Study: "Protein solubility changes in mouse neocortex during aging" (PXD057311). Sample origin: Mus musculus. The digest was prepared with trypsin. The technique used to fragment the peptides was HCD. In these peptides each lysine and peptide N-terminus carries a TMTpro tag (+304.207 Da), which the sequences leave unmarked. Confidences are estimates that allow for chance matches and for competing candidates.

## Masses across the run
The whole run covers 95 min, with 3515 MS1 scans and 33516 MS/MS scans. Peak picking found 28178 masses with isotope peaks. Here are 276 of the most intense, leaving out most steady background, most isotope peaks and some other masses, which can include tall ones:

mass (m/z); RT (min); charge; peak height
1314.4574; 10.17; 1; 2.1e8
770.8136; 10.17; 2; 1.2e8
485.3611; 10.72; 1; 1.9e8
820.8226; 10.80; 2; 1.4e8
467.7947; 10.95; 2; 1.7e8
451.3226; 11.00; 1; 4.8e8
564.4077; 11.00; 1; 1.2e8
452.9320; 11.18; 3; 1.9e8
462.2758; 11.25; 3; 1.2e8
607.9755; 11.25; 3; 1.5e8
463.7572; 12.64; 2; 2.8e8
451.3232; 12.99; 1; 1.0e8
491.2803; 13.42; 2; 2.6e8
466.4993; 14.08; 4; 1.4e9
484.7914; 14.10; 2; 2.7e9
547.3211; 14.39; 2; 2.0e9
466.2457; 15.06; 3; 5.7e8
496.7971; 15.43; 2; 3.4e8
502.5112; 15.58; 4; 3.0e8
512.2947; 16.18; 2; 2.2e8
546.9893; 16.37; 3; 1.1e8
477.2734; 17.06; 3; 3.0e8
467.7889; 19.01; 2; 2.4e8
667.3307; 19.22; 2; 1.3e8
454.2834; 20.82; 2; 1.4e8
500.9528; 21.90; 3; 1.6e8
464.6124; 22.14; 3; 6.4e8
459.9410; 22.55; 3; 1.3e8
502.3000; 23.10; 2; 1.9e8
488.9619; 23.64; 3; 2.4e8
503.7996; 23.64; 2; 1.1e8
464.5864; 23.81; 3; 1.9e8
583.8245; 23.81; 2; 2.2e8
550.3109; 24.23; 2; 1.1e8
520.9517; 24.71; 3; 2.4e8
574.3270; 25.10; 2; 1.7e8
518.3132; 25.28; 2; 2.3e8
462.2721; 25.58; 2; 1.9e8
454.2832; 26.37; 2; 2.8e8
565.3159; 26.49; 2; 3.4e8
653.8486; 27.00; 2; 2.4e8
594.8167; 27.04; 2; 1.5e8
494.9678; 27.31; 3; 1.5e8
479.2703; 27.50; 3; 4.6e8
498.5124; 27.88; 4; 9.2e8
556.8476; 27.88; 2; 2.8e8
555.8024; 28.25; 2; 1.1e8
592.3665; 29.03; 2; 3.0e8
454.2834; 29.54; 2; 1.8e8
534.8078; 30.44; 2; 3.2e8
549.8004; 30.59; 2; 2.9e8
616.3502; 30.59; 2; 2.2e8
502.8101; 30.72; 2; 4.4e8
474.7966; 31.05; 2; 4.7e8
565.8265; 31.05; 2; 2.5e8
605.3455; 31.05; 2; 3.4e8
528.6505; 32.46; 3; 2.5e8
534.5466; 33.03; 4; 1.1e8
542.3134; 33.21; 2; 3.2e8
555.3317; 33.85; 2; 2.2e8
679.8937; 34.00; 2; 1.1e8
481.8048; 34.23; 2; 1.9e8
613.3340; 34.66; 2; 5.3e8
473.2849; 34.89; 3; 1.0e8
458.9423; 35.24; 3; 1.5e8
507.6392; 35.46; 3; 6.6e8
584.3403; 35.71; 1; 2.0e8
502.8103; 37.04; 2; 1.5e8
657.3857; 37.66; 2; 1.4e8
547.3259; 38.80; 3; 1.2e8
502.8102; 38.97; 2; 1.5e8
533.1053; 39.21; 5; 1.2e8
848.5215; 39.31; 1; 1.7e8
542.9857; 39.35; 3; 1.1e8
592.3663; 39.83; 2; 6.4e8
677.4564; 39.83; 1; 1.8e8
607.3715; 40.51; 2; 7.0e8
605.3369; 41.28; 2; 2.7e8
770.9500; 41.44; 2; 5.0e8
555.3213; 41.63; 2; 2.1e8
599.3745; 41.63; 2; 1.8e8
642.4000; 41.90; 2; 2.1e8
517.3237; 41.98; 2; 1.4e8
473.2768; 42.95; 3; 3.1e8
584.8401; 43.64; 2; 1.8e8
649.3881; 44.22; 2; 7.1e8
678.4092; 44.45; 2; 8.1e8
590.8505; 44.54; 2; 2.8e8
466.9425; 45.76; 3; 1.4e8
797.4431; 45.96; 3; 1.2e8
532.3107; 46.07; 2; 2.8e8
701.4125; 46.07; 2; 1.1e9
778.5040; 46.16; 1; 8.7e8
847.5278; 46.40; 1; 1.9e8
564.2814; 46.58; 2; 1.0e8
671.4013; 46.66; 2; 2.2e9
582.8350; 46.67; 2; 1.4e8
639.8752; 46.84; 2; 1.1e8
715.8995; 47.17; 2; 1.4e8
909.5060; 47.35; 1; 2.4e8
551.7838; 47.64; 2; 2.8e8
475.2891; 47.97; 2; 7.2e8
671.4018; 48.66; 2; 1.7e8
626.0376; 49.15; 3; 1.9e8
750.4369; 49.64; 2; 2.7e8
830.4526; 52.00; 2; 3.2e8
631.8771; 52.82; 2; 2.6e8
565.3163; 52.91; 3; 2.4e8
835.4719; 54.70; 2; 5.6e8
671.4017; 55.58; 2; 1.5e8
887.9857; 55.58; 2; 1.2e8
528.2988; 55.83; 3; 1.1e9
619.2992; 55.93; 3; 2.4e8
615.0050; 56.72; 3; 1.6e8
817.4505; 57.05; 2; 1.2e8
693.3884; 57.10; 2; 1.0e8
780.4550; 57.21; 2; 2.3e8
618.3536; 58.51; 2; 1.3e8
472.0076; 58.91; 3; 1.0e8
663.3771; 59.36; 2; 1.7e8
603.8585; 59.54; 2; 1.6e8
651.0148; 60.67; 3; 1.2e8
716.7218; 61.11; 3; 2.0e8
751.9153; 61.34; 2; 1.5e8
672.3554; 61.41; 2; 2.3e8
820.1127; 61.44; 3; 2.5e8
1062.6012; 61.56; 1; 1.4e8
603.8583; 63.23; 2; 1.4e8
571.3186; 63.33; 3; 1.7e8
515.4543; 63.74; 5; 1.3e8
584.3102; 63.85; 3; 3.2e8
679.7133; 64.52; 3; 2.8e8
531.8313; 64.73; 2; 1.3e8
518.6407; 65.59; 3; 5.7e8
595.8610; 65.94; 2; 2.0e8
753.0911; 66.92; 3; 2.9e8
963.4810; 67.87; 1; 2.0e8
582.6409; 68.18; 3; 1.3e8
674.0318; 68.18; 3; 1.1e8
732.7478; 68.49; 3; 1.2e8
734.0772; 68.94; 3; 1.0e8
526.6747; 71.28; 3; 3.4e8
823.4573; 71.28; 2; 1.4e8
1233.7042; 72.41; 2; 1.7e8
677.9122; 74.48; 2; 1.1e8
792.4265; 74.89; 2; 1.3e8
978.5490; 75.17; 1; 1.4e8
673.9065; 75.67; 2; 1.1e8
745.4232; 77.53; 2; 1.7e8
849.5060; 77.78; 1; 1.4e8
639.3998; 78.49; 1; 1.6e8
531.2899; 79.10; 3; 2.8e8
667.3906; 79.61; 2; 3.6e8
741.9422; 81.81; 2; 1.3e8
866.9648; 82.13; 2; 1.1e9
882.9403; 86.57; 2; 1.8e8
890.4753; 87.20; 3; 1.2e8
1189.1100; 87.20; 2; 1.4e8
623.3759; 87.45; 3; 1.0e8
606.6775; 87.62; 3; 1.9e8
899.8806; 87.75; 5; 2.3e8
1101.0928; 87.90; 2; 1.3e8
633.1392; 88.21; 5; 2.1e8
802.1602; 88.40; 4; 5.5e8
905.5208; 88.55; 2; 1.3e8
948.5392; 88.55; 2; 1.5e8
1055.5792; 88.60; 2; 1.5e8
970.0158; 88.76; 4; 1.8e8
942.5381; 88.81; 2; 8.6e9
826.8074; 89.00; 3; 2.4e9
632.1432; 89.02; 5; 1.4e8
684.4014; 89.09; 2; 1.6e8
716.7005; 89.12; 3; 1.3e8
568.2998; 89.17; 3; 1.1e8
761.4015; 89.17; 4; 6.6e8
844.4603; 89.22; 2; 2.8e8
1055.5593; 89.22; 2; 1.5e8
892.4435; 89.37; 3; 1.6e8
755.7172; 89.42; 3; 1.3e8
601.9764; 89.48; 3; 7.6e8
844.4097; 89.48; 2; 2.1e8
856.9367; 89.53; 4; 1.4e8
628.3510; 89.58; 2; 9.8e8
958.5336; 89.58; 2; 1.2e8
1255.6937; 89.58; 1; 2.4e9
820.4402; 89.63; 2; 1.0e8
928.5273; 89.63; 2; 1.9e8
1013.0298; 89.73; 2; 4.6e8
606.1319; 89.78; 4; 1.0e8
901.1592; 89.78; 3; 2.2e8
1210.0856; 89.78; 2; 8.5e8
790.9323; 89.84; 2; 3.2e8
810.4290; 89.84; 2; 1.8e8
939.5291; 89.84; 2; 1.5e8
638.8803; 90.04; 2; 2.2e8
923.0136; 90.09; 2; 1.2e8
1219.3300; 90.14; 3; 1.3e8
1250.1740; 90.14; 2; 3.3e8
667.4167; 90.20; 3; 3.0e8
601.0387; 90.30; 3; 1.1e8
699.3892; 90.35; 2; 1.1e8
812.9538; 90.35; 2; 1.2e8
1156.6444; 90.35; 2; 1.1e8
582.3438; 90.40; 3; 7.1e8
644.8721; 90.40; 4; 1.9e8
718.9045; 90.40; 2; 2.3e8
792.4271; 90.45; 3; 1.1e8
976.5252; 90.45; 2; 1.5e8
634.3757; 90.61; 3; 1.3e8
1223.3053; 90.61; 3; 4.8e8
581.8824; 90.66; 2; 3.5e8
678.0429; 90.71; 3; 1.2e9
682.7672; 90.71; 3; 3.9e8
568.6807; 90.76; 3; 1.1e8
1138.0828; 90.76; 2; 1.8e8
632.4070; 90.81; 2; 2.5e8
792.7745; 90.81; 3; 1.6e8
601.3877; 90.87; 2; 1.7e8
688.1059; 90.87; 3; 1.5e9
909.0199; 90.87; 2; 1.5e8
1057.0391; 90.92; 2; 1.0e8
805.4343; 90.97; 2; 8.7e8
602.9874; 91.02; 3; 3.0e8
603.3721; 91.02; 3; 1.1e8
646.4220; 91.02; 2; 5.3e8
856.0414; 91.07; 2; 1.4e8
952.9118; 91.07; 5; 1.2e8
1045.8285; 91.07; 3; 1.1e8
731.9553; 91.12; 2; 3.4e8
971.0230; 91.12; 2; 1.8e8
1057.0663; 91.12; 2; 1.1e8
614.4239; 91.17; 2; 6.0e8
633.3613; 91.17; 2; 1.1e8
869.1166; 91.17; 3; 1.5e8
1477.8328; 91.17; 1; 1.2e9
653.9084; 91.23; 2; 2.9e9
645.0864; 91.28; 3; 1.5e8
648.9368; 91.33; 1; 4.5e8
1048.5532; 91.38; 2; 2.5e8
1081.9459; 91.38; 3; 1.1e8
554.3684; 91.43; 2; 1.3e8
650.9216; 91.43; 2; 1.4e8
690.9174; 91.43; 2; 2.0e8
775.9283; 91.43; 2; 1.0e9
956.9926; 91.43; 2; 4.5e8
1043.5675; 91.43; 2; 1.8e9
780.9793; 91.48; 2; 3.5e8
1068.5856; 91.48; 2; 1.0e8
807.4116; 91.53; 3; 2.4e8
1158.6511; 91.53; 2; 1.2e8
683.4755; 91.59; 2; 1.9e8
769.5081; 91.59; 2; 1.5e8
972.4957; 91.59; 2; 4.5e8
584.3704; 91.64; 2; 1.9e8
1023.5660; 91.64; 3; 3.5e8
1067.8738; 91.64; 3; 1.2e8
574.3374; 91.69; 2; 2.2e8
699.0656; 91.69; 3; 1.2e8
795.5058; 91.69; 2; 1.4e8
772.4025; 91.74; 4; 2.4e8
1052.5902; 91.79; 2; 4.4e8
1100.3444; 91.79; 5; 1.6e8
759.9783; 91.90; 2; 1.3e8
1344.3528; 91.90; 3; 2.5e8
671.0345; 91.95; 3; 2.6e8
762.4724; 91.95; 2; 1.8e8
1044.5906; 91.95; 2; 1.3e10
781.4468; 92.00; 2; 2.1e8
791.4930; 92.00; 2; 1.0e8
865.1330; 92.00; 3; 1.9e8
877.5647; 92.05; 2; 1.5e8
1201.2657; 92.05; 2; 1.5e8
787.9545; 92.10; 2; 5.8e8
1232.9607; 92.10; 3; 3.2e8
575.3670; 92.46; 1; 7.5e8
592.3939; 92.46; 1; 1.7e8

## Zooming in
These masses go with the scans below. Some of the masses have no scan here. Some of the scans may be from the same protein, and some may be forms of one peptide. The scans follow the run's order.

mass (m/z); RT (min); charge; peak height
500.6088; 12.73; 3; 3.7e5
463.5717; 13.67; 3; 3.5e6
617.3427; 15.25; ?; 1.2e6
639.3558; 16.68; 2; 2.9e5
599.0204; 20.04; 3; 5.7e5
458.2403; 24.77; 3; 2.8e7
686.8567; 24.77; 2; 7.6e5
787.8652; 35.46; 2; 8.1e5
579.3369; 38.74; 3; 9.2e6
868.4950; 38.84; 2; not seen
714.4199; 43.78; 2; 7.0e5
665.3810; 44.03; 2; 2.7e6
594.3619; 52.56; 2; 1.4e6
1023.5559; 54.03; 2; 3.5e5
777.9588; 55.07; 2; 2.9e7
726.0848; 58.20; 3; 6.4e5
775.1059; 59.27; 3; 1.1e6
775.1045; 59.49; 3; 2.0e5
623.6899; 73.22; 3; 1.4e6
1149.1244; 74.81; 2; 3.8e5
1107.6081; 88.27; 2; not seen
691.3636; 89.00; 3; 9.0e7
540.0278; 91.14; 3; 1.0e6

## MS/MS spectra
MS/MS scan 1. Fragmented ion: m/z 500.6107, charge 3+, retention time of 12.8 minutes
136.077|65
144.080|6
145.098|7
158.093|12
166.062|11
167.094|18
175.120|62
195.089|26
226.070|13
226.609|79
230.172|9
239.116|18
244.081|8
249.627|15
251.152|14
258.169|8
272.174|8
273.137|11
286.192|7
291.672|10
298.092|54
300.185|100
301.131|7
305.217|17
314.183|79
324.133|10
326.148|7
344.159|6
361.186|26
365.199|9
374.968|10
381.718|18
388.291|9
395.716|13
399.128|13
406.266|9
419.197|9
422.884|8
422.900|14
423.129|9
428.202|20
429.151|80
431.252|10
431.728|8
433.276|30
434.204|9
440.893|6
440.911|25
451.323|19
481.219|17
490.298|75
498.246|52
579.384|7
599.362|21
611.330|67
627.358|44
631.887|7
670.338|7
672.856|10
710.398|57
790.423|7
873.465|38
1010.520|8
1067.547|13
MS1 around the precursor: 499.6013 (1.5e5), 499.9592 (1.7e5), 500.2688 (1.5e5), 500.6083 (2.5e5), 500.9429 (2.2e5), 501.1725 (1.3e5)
Sequences that fit:
#1 QGHYVIHGER: 99%
Fragment assignments:
mz,ion
136.077,imm Y
158.093,y1-17
167.094,int. GH-28
175.120,y1
195.089,int. GH
249.627,y4(2+)
251.152,int. IH
273.137,int. HY-28
301.131,int. HY
305.217,intact tag
314.183,b3(2+)
324.133,int. HGE
344.159,y3-17
361.186,y3
395.716,b4(2+)
433.276,b1
481.219,y4-17
490.298,b2
498.246,y4
599.362,a3
611.330,y5
627.358,b3
710.398,y6
790.423,b4
873.465,y7
1010.520,y8
1067.547,y9

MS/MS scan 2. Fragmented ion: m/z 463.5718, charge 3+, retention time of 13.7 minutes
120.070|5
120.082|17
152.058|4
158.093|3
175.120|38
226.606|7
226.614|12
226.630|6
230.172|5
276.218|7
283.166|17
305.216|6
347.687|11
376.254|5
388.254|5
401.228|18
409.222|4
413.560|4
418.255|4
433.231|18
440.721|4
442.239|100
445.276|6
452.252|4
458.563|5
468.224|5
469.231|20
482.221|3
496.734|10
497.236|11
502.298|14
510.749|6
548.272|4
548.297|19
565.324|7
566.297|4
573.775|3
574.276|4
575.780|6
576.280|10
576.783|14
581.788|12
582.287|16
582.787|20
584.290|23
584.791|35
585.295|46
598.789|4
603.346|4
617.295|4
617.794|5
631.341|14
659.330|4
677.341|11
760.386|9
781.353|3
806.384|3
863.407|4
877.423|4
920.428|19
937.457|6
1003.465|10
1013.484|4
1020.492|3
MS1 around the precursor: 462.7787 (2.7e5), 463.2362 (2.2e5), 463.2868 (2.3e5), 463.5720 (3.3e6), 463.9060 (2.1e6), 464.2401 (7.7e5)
Sequences that fit:
#1 M[+15.9949]GGEEFSRR: 99%
Fragment assignments:
mz,ion
120.082,imm F
158.093,y1-17
175.120,y1
283.166,y4(2+)
305.216,intact tag
347.687,y5(2+)
401.228,y3-17
418.255,y3
440.721,y7(2+)
442.239,p-64(3+)
445.276,b2-64
452.252,b1
469.231,y8(2+)
502.298,b3-64
548.297,y4-17
565.324,y4
566.297,b3
598.789,b8-18(2+)
631.341,b4-64
677.341,y5-17
760.386,b5-64
806.384,y6-17
863.407,y7-17
920.428,y8-17
937.457,y8

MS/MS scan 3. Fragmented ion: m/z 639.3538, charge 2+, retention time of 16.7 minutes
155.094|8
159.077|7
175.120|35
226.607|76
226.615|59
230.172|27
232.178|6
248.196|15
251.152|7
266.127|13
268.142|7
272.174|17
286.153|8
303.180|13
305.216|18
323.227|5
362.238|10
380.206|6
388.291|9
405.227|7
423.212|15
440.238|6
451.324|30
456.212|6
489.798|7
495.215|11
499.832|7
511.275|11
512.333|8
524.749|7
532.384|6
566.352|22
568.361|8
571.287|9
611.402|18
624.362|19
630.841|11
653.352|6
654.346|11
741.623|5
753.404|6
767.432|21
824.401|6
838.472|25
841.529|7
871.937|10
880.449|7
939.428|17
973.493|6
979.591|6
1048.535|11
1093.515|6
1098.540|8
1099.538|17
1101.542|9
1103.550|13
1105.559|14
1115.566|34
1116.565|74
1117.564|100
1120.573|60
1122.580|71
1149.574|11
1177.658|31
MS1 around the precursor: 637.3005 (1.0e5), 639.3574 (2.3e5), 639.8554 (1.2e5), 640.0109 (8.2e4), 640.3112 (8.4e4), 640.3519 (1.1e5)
Sequences that fit:
#1 GYELAHQR: 99%
Fragment assignments:
mz,ion
175.120,y1
286.153,y2-17
303.180,y2
305.216,intact tag
362.238,b1
423.212,y3-17
440.238,y3
511.275,y4
624.362,y5
630.841,p-17(2+)
654.346,b3
753.404,y6
767.432,b4
838.472,b5

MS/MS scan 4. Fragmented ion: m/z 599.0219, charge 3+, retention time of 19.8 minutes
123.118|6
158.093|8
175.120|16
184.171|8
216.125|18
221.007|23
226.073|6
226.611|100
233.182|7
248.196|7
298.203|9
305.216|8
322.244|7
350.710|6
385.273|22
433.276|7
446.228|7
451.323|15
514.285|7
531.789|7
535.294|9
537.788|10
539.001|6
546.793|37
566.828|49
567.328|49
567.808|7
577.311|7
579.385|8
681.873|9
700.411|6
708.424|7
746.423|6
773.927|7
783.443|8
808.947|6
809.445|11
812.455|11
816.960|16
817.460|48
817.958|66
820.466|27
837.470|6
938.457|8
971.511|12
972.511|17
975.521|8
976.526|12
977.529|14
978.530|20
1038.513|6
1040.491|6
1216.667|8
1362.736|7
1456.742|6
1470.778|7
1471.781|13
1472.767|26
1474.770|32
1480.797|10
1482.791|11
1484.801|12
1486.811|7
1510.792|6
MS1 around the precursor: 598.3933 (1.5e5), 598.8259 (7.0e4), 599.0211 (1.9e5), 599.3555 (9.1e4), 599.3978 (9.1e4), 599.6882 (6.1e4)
Sequences that fit:
#1 QRQQLEEQK: 90%
Fragment assignments:
mz,ion
305.216,intact tag
350.710,b3-17(2+)
433.276,b1
451.323,y1
579.385,y2
700.411,b3-17
708.424,y3
837.470,y4
1216.667,b7

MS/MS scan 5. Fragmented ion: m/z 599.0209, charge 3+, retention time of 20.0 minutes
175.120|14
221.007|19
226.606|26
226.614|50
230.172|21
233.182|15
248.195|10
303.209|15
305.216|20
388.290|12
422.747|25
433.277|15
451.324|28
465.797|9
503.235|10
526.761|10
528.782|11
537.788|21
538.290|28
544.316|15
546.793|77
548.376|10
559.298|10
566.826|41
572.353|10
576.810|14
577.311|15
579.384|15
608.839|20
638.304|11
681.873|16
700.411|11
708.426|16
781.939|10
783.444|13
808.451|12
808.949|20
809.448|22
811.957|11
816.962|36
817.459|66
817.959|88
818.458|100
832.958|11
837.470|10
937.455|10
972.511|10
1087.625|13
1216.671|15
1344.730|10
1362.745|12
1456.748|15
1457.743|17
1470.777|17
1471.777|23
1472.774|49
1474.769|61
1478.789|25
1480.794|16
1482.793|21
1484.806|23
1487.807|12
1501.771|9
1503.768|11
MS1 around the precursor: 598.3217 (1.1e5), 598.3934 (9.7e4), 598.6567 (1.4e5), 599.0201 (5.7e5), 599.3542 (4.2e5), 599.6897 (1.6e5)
The same precursor as scan 4 and at about the same time. The peaks in common include scan 4's b1, b7, y1, y2, y3 and y4.
Sequences that fit:
#1 QRQQLEEQK: 90%
Fragment assignments:
mz,ion
305.216,intact tag
433.277,b1
451.324,y1
544.316,b6(2+)
572.353,b2-17
579.384,y2
608.839,b7(2+)
700.411,b3-17
708.426,y3
837.470,y4
1087.625,b6
1216.671,b7
1344.730,b8

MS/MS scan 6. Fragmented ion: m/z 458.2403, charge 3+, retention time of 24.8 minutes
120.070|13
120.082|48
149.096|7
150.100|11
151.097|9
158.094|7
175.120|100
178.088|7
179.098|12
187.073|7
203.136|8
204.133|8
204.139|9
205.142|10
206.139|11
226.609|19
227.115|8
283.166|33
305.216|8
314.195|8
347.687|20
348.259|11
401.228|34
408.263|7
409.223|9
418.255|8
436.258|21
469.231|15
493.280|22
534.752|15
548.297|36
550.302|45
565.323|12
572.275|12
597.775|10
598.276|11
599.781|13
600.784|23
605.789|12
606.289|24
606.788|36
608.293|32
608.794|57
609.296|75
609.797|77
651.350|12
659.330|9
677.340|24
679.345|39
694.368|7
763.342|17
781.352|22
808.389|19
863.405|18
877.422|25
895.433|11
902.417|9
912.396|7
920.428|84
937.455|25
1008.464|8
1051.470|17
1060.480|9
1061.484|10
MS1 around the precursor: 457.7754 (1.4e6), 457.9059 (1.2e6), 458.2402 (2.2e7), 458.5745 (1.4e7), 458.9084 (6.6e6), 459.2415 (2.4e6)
Relative to scan 2, the neutral mass is about 15.99 Da lighter. The peaks in common include that scan's y1, y3, y4, y4(2+), y5(2+), y8 and y8(2+). Shifted by that mass: that scan's b1 to 436.258, b3 to 550.302.
Sequences that fit:
#1 MGGEEFSRR: 99%
Fragment assignments:
mz,ion
120.082,imm F
158.094,y1-17
175.120,y1
187.073,int. GE
283.166,y4(2+)
305.216,intact tag
314.195,y2-17
347.687,y5(2+)
401.228,y3-17
408.263,a1
418.255,y3
436.258,b1
469.231,y8(2+)
493.280,b2
548.297,y4-17
550.302,b3
565.323,y4
651.350,a4
677.340,y5-17
679.345,b4
694.368,y5
808.389,b5
863.405,y7-17
920.428,y8-17
937.455,y8

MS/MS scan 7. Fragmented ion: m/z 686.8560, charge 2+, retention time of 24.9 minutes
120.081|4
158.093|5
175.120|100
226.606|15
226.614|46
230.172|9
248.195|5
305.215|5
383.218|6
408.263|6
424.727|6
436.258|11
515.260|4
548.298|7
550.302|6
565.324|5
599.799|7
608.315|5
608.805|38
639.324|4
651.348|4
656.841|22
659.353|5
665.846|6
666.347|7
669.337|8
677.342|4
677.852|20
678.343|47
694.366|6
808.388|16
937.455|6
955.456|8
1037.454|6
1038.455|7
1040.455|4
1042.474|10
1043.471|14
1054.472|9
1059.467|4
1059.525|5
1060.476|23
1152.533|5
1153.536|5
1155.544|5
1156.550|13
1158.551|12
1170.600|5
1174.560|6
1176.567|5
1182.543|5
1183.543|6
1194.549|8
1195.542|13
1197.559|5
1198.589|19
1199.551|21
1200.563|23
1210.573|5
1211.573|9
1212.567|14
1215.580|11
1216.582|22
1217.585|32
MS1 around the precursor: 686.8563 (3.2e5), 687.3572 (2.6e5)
The same neutral mass as scan 6, at another charge and at about the same time. The peaks in common include scan 6's b1, b3, b5, y1, y4, y5 and y8.
Sequences that fit:
#1 MGGEEFSRR: 99%
Fragment assignments:
mz,ion
120.081,imm F
158.093,y1-17
175.120,y1
305.215,intact tag
408.263,a1
436.258,b1
548.298,y4-17
550.302,b3
565.324,y4
599.799,b8(2+)
677.342,y5-17
677.852,p-18(2+)
678.343,p-17(2+)
694.366,y5
808.388,b5
937.455,y8
955.456,b6
1170.600,a8
1198.589,b8

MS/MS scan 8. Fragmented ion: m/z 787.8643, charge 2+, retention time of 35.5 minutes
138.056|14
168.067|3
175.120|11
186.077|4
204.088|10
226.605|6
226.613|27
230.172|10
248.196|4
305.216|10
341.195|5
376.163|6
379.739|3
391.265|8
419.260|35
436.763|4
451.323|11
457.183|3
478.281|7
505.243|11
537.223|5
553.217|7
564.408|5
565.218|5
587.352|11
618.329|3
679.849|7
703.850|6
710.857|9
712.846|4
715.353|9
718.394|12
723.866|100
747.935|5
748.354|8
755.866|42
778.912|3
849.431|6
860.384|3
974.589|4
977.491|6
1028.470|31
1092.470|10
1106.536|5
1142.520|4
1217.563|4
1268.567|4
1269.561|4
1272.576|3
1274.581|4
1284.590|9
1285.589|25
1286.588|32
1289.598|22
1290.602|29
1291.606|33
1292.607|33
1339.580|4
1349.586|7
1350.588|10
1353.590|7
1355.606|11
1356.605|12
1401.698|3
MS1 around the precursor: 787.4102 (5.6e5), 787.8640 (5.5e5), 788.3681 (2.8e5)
Sequences that fit:
#1 NPAMMQEM[+15.9949]M[+15.9949]R: 90%
Fragment assignments:
mz,ion
175.120,y1
305.216,intact tag
391.265,a1
419.260,b1
587.352,b3
718.394,b4
755.866,p-64(2+)
849.431,b5
977.491,b6
1092.470,y9-64
1106.536,b7

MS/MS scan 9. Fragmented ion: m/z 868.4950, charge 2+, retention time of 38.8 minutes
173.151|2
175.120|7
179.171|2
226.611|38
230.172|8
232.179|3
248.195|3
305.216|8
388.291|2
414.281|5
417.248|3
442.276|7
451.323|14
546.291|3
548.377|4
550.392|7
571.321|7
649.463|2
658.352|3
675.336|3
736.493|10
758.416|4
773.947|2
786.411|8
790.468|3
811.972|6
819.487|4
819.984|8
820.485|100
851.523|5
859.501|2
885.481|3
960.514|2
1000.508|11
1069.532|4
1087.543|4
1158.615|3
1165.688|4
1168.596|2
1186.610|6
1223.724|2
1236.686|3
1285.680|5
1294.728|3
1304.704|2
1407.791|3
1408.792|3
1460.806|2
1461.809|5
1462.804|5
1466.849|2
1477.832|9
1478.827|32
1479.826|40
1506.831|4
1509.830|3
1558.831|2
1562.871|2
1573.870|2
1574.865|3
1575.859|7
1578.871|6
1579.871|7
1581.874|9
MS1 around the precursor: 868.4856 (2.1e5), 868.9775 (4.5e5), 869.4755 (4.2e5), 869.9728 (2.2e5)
Sequences that fit:
#1 HESQVDSVVK: 90%
Fragment assignments:
mz,ion
305.216,intact tag
414.281,a1
442.276,b1
451.323,y1
550.392,y2
571.321,b2
649.463,y3
658.352,b3
736.493,y4
758.416,a4
786.411,b4
851.523,y5
859.501,p-18(2+)
885.481,b5
1000.508,b6
1069.532,b7-18
1087.543,b7
1158.615,a8
1165.688,y8
1168.596,b8-18
1186.610,b8
1285.680,b9
1294.728,y9

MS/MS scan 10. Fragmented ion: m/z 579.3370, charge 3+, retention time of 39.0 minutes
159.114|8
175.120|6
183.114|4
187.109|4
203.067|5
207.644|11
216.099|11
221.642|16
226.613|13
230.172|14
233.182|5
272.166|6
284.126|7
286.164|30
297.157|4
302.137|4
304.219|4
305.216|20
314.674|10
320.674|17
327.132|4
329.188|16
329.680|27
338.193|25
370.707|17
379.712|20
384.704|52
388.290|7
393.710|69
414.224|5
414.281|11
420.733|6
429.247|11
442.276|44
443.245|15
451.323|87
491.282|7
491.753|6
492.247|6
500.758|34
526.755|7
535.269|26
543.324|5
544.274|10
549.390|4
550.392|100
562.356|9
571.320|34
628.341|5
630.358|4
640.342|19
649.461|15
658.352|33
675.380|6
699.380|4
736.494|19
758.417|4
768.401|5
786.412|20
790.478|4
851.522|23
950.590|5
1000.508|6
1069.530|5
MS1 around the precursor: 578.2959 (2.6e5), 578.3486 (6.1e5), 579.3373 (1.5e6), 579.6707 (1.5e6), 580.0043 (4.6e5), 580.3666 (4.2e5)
The same neutral mass as scan 9, in a different charge state and at about the same time. Recurring here: scan 9's b3, b4, b6, y1, y2, y3, y4 and y5.
Sequences that fit:
#1 HESQVDSVVK: 99%
Fragment assignments:
mz,ion
159.114,int. SV-28
187.109,int. SV
203.067,int. DS
216.099,int. SQ
221.642,b1(2+)
284.126,int. VDS-18
286.164,b2(2+)
302.137,int. VDS
305.216,intact tag
320.674,b3-18(2+)
329.680,b3(2+)
384.704,b4-18(2+)
393.710,b4(2+)
414.281,a1
442.276,b1
443.245,b5(2+)
451.323,y1
491.753,b6-18(2+)
492.247,b6-17(2+)
500.758,b6(2+)
535.269,b7-18(2+)
543.324,a2
544.274,b7(2+)
550.392,y2
571.320,b2
630.358,a3
640.342,b3-18
649.461,y3
658.352,b3
736.494,y4
758.417,a4
768.401,b4-18
786.412,b4
851.522,y5
950.590,y6
1000.508,b6
1069.530,b7-18

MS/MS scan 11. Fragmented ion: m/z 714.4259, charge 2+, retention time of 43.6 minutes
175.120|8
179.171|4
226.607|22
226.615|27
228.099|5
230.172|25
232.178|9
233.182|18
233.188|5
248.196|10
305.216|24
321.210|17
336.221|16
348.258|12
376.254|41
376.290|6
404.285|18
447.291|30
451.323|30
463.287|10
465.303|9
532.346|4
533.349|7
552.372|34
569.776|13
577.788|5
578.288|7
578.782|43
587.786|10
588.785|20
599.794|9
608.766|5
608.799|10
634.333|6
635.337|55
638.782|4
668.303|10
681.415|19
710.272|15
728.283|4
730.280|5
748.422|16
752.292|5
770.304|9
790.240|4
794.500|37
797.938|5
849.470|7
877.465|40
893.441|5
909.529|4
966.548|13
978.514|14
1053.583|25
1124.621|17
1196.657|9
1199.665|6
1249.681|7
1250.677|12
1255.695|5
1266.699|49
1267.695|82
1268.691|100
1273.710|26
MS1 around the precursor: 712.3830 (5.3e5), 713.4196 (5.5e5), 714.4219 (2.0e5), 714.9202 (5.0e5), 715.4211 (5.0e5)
Sequences that fit:
#1 ASGNLETK: 40%
#2 ASGNIETK: 40%
These differ only by I and L, which have the same mass.
Fragment assignments under the best match:
mz,ion
305.216,intact tag
348.258,a1
376.254,b1
451.323,y1
463.287,b2
552.372,y2
681.415,y3
794.500,y4

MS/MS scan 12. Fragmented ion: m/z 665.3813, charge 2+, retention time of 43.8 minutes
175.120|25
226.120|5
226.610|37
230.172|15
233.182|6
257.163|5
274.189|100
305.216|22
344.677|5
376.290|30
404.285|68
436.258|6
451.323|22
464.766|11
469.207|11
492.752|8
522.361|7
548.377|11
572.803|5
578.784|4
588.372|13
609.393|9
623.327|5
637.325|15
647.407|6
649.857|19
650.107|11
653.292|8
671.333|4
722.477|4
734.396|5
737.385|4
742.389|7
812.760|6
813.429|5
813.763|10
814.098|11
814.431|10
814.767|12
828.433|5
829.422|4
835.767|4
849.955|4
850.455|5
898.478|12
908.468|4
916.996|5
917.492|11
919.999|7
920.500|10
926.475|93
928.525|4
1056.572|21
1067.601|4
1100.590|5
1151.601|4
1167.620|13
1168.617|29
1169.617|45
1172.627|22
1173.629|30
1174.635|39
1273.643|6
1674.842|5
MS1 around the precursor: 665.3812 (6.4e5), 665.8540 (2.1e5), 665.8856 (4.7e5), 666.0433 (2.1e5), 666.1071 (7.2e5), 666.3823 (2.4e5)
Sequences that fit:
#1 VPSPQGADVR: 98%
Fragment assignments:
mz,ion
175.120,y1
257.163,y2-17
274.189,y2
305.216,intact tag
376.290,a1
404.285,b1
469.207,int. PQGAD
588.372,b3
742.389,y7
829.422,y8
908.468,y9-18
926.475,y9
1056.572,b8

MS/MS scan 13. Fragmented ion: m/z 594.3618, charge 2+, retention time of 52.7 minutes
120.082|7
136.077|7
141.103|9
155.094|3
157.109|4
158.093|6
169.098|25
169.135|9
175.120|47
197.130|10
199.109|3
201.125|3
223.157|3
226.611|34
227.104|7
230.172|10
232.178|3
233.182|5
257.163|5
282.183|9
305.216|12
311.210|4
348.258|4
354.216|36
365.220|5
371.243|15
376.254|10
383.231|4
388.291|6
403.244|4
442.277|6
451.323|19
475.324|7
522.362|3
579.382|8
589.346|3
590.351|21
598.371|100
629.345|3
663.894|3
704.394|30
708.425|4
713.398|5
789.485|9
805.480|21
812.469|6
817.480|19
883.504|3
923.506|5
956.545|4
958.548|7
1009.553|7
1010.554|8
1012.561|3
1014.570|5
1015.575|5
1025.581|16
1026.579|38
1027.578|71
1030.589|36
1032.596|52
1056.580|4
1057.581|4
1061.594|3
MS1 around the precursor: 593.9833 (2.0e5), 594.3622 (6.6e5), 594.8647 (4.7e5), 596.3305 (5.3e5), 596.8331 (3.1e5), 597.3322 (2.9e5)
Sequences that fit:
#1 AVDGGIPVR: 99%
Fragment assignments:
mz,ion
157.109,y1-18
158.093,y1-17
175.120,y1
257.163,y2-17
305.216,intact tag
348.258,a1
354.216,y3-17
371.243,y3
376.254,b1
475.324,b2
590.351,b3
598.371,y6
704.394,b5
713.398,y7
789.485,a6
812.469,y8
817.480,b6

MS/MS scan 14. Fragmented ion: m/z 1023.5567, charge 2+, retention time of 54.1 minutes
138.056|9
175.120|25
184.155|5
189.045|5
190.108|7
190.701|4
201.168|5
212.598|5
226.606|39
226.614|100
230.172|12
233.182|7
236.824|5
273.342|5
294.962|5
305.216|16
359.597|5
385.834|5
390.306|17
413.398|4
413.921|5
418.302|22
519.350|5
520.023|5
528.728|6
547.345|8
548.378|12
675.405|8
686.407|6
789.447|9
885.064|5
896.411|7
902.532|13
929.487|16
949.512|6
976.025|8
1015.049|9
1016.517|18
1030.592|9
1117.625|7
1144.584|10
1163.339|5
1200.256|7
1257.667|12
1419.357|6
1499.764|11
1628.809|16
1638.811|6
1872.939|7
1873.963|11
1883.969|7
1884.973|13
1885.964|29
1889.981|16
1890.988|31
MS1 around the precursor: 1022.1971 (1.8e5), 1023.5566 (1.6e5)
Sequences that fit:
#1 IEQNLQSPTQQQTAR: 99%
Fragment assignments:
mz,ion
175.120,y1
305.216,intact tag
390.306,a1
418.302,b1
519.350,a2
547.345,b2
675.405,b3
789.447,b4
902.532,b5
929.487,y8
1015.049,p-17(2+)
1016.517,y9
1030.592,b6
1117.625,b7
1144.584,y10
1257.667,y11
1499.764,y13
1628.809,y14

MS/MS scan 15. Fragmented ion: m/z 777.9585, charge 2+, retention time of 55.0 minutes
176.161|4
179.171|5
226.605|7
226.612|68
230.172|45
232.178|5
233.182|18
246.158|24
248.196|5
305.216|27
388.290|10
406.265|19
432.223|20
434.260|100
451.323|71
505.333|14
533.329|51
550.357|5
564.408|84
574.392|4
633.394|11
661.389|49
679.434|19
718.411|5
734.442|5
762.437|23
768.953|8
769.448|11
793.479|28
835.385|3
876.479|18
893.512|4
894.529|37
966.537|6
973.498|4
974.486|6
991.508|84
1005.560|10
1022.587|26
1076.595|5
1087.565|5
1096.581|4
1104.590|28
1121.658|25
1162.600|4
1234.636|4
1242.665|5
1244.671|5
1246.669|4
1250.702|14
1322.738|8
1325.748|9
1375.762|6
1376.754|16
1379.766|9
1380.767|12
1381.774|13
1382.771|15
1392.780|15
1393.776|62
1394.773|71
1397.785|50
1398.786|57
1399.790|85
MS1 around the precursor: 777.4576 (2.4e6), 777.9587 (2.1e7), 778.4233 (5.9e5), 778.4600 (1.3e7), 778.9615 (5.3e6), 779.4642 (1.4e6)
Sequences that fit:
#1 EVQTNDLK: 99%
Fragment assignments:
mz,ion
305.216,intact tag
406.265,a1
434.260,b1
451.323,y1
505.333,a2
533.329,b2
564.408,y2
633.394,a3
661.389,b3
679.434,y3
734.442,a4
762.437,b4
768.953,p-18(2+)
769.448,p-17(2+)
793.479,y4
876.479,b5
894.529,y5
973.498,b6-18
974.486,b6-17
991.508,b6
1005.560,y6-17
1022.587,y6
1076.595,a7
1087.565,b7-17
1104.590,b7
1121.658,y7

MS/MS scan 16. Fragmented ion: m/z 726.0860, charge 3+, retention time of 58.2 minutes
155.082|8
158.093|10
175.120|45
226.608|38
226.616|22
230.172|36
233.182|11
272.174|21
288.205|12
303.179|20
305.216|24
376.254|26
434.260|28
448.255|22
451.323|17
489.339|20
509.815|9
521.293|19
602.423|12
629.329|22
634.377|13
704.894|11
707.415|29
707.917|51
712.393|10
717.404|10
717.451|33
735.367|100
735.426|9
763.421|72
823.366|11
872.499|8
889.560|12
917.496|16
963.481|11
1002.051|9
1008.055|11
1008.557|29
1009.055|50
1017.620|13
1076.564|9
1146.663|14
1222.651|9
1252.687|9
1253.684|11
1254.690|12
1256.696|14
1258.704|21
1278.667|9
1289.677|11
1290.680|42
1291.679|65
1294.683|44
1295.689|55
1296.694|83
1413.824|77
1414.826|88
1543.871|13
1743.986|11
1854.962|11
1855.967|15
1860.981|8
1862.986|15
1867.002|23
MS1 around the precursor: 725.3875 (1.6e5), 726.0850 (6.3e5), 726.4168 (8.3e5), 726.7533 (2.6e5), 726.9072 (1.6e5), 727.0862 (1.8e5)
Sequences that fit:
#1 ESLEPGLEQGQKPR: 99%
Fragment assignments:
mz,ion
158.093,y1-17
175.120,y1
272.174,y2
305.216,intact tag
434.260,b1
521.293,b2
634.377,b3
707.415,y10(2+)
735.426,a4
763.421,b4
889.560,y5
917.496,b6
1017.620,y6
1146.663,y7
1413.824,y10
1414.826,y10 M+1

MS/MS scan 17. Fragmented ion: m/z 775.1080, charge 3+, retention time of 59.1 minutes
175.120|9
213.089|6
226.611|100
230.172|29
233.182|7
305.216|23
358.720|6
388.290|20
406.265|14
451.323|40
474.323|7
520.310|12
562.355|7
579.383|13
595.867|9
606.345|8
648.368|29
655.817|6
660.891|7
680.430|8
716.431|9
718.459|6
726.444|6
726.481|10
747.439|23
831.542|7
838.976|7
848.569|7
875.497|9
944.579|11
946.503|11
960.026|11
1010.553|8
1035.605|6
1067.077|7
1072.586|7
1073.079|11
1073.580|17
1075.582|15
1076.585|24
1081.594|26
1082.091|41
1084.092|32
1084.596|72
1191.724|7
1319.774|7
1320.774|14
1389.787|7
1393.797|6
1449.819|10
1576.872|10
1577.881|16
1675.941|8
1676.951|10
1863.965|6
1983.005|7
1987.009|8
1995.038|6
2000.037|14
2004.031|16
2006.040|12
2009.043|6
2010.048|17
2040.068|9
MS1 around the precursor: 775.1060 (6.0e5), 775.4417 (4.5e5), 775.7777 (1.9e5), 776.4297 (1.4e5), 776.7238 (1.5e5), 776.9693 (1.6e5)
Sequences that fit:
#1 TNQVQEENEVLRQK: 99%
Fragment assignments:
mz,ion
305.216,intact tag
406.265,b1
451.323,y1
474.323,y5(2+)
520.310,b2
562.355,y2-17
579.383,y2
595.867,y7(2+)
648.368,b3
718.459,y3-17
747.439,b4
831.542,y4-17
848.569,y4
875.497,b5
1319.774,y8
1576.872,y10
1577.881,y10 M+1
1675.941,y11
1676.951,y11 M+1

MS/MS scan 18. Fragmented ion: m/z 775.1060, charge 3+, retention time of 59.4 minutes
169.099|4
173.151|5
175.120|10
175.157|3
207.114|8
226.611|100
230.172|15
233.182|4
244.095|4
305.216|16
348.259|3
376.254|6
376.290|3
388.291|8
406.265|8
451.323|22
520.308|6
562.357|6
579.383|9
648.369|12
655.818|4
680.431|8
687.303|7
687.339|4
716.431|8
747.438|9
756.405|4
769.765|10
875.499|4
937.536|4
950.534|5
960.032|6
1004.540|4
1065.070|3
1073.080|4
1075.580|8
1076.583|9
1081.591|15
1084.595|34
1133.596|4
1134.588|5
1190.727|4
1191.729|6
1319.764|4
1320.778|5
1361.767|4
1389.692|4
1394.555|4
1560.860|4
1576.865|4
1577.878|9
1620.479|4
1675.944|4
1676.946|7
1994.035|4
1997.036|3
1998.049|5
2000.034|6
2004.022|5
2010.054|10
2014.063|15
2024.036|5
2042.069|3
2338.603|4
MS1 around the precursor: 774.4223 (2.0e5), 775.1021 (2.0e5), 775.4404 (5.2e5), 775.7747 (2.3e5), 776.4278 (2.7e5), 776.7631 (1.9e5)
The same precursor as scan 17 and at about the same time. The peaks in common include that scan's b3, b4, b5, y1, y2, y8, y10 and y11.
Sequences that fit:
#1 TNQVQEENEVLRQK: 99%
Fragment assignments:
mz,ion
305.216,intact tag
406.265,b1
451.323,y1
520.308,b2
562.357,y2-17
579.383,y2
648.369,b3
747.438,b4
875.499,b5
1004.540,b6
1190.727,y7
1319.764,y8
1320.778,y8 M+1
1576.865,y10
1675.944,y11
1676.946,y11 M+1

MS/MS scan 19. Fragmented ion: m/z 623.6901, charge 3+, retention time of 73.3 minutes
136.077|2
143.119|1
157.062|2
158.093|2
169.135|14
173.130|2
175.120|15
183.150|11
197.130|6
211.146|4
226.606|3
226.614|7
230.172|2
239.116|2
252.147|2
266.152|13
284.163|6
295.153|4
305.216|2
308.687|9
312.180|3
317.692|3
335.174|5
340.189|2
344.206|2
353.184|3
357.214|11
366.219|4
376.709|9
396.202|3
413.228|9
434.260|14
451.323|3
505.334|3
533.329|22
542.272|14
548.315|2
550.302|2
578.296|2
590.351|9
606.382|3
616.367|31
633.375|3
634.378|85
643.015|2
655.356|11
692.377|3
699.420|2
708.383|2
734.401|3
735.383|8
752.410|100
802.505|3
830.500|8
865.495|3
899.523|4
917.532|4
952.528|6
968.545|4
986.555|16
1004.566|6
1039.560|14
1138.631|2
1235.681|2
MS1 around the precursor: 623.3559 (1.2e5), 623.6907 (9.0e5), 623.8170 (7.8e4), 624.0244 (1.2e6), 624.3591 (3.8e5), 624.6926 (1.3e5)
Sequences that fit:
#1 EVTPVSSIPIETHR: 99%
Fragment assignments:
mz,ion
158.093,y1-17
169.135,int. PV-28
175.120,y1
183.150,int. IP-28
197.130,int. PV
211.146,int. IP
239.116,int. TH
266.152,int. PVS-18
284.163,int. PVS
295.153,y2-17
305.216,intact tag
312.180,y2
340.189,int. PIE
376.709,y6(2+)
396.202,y3-17
413.228,y3
434.260,b1
505.334,a2
533.329,b2
542.272,y4
578.296,int. PIETH
606.382,a3
616.367,b3-18
634.378,b3
655.356,y5
734.401,y6-18
735.383,y6-17
752.410,y6
802.505,a5
830.500,b5
865.495,y7
899.523,b6-18
917.532,b6
952.528,y8
986.555,b7-18
1004.566,b7
1039.560,y9
1138.631,y10
1235.681,y11

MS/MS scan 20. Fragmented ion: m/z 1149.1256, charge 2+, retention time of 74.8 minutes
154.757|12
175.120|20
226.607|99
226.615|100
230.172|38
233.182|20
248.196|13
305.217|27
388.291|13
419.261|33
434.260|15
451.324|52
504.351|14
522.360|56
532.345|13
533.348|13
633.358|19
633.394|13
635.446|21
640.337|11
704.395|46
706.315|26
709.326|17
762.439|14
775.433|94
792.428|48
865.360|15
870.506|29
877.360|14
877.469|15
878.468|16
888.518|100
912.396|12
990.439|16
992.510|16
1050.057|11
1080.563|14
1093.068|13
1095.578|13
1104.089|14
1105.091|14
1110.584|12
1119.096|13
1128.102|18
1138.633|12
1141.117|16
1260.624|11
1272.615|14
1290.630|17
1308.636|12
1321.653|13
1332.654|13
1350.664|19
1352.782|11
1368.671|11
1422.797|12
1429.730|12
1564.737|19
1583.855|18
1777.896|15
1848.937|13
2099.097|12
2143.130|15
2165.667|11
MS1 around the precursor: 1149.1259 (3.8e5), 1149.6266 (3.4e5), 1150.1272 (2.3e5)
Sequences that fit:
#1 NLTEDNSQNQDVIAK: 99%
Fragment assignments:
mz,ion
305.217,intact tag
419.261,b1
451.324,y1
504.351,a2
522.360,y2
532.345,b2
633.394,b3
635.446,y3
762.439,b4
877.469,b5
878.468,b5 M+1

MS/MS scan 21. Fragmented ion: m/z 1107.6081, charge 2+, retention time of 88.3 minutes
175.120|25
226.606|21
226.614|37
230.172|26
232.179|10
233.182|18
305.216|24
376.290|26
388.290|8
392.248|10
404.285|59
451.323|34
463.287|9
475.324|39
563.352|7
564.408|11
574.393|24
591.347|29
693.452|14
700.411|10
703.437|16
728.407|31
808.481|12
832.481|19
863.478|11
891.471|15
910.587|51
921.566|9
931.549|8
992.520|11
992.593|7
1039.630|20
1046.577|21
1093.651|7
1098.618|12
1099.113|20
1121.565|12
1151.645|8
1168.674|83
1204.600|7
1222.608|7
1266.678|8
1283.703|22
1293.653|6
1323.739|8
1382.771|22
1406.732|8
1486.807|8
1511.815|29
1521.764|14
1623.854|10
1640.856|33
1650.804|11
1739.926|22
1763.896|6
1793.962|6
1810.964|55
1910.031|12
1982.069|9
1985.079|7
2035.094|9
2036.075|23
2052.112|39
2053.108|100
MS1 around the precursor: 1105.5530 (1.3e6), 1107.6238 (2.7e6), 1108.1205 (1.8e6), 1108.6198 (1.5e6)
Sequences that fit:
#1 SAQHYTETALDEIK: 99%
Fragment assignments:
mz,ion
305.216,intact tag
392.248,b1
451.323,y1
463.287,b2
563.352,a3
564.408,y2
591.347,b3
693.452,y3
700.411,a4
728.407,b4
808.481,y4
863.478,a5
891.471,b5
921.566,y5
992.520,b6
992.593,y6
1093.651,y7
1121.565,b7
1204.600,b8-18
1222.608,b8
1293.653,b9
1323.739,y9
1406.732,b10
1486.807,y10
1521.764,b11
1623.854,y11
1650.804,b12
1763.896,b13

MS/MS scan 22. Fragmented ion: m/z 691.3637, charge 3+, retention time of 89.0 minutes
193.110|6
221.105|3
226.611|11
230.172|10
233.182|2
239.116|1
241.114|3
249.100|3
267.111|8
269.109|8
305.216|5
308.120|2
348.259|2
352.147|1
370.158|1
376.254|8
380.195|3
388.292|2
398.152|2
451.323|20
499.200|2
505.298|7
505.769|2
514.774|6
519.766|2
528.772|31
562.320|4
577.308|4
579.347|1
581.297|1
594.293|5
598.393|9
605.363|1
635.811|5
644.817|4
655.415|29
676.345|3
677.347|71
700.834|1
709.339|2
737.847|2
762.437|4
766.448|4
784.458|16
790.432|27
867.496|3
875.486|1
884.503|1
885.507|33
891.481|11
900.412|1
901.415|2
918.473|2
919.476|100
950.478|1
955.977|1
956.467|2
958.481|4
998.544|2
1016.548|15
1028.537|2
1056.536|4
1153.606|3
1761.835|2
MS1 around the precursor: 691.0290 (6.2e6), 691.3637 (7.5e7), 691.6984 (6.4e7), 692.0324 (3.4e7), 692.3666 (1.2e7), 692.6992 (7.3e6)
Sequences that fit:
#1 AEGDIEHMTEGFK: 99%
Fragment assignments:
mz,ion
239.116,int. EH-28
241.114,int. HM-28
249.100,int. EH-18
267.111,int. EH
269.109,int. HM
305.216,intact tag
348.259,a1
352.147,int. HMT-18
370.158,int. HMT
376.254,b1
380.195,int. IEH
398.152,int. EHM
451.323,y1
499.200,int. EHMT
505.298,b2
519.766,b7-18(2+)
528.772,b7(2+)
562.320,b3
577.308,y7(2+)
594.293,b8(2+)
598.393,y2
635.811,b9-18(2+)
644.817,b9(2+)
655.415,y3
677.347,b4
709.339,b10(2+)
737.847,b11(2+)
762.437,a5
766.448,y4-18
784.458,y4
790.432,b5
867.496,y5-18
885.507,y5
891.481,a6
919.476,b6
998.544,y6-18
1016.548,y6
1028.537,a7
1056.536,b7
1153.606,y7

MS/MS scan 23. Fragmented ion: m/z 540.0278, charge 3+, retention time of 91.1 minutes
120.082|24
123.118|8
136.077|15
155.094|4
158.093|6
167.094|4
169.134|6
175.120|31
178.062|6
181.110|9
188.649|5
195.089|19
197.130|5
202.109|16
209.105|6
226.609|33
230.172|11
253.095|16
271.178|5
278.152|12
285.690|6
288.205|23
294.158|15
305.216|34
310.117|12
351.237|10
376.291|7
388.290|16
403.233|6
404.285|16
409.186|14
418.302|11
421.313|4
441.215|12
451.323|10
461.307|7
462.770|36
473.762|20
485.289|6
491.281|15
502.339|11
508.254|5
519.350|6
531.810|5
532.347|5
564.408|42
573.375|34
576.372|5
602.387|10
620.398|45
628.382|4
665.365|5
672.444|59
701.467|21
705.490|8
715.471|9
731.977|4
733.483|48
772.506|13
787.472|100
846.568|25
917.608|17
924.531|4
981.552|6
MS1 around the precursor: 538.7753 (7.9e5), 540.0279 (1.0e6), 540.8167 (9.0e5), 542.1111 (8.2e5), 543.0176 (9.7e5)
Sequences that fit:
#1 LTTLLAHKL: 99%
Fragment assignments:
mz,ion
305.216,intact tag
351.237,y3(2+)
418.302,b1
519.350,b2
564.408,y2
602.387,b3-18
620.398,b3
701.467,y3
705.490,a4
715.471,b4-18
733.483,b4
772.506,y4
846.568,b5
917.608,b6

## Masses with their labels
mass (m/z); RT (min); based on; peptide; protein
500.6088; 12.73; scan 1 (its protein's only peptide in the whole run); QGHYVIHGER; Spred3 (rests on one peptide)
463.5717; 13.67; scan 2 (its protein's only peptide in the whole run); M[+15.9949]GGEEFSRR; Atl1 (rests on one peptide)
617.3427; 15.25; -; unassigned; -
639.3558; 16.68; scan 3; GYELAHQR; Ggt1
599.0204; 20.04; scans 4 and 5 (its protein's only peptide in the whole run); QRQQLEEQK; Cacna1e (rests on one peptide)
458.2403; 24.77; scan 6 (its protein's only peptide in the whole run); MGGEEFSRR; Atl1 (rests on one peptide)
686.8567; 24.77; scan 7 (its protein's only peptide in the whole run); MGGEEFSRR; Atl1 (rests on one peptide)
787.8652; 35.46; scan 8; NPAMMQEM[+15.9949]M[+15.9949]R; Ubqln4 (or a close relative)
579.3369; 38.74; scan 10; HESQVDSVVK; Reep5
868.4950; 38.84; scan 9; HESQVDSVVK; Reep5
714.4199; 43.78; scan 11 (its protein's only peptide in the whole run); ASGNLETK (I or L uncertain); Ip6k2 (or a close relative) (rests on one peptide)
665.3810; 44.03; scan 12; VPSPQGADVR; Ulk1
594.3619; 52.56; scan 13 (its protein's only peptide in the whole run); AVDGGIPVR; Fat3 (rests on one peptide)
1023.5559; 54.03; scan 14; IEQNLQSPTQQQTAR; Ulk1
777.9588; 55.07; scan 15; EVQTNDLK; Rps3a
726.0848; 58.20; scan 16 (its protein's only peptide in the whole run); ESLEPGLEQGQKPR; Flt1 (rests on one peptide)
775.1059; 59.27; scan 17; TNQVQEENEVLRQK; Wdr91
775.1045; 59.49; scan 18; TNQVQEENEVLRQK; Wdr91
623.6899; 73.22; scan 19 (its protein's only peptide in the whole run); EVTPVSSIPIETHR; Atp13a1 (rests on one peptide)
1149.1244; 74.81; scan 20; NLTEDNSQNQDVIAK; Atxn10
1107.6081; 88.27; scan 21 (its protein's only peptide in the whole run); SAQHYTETALDEIK; Srpk2 (rests on one peptide)
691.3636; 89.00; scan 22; AEGDIEHMTEGFK; Atxn10
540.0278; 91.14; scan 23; LTTLLAHKL; Wdr91

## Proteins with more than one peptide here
- Scans 12 and 14: 2 peptides of Serine/threonine-protein kinase ULK1 (Ulk1, O70405). These scans cover residues 444-458 and 519-528 of its 1051 residues.
- Scans 17, 18 and 23: 2 peptides of WD repeat-containing protein 91 (Wdr91, Q7TMQ7). These scans cover residues 185-198 and 740-748 of its 748 residues.
- Scans 20 and 22: 2 peptides of Ataxin-10 (Atxn10, P28658). These scans cover residues 359-371 and 424-438 of its 475 residues.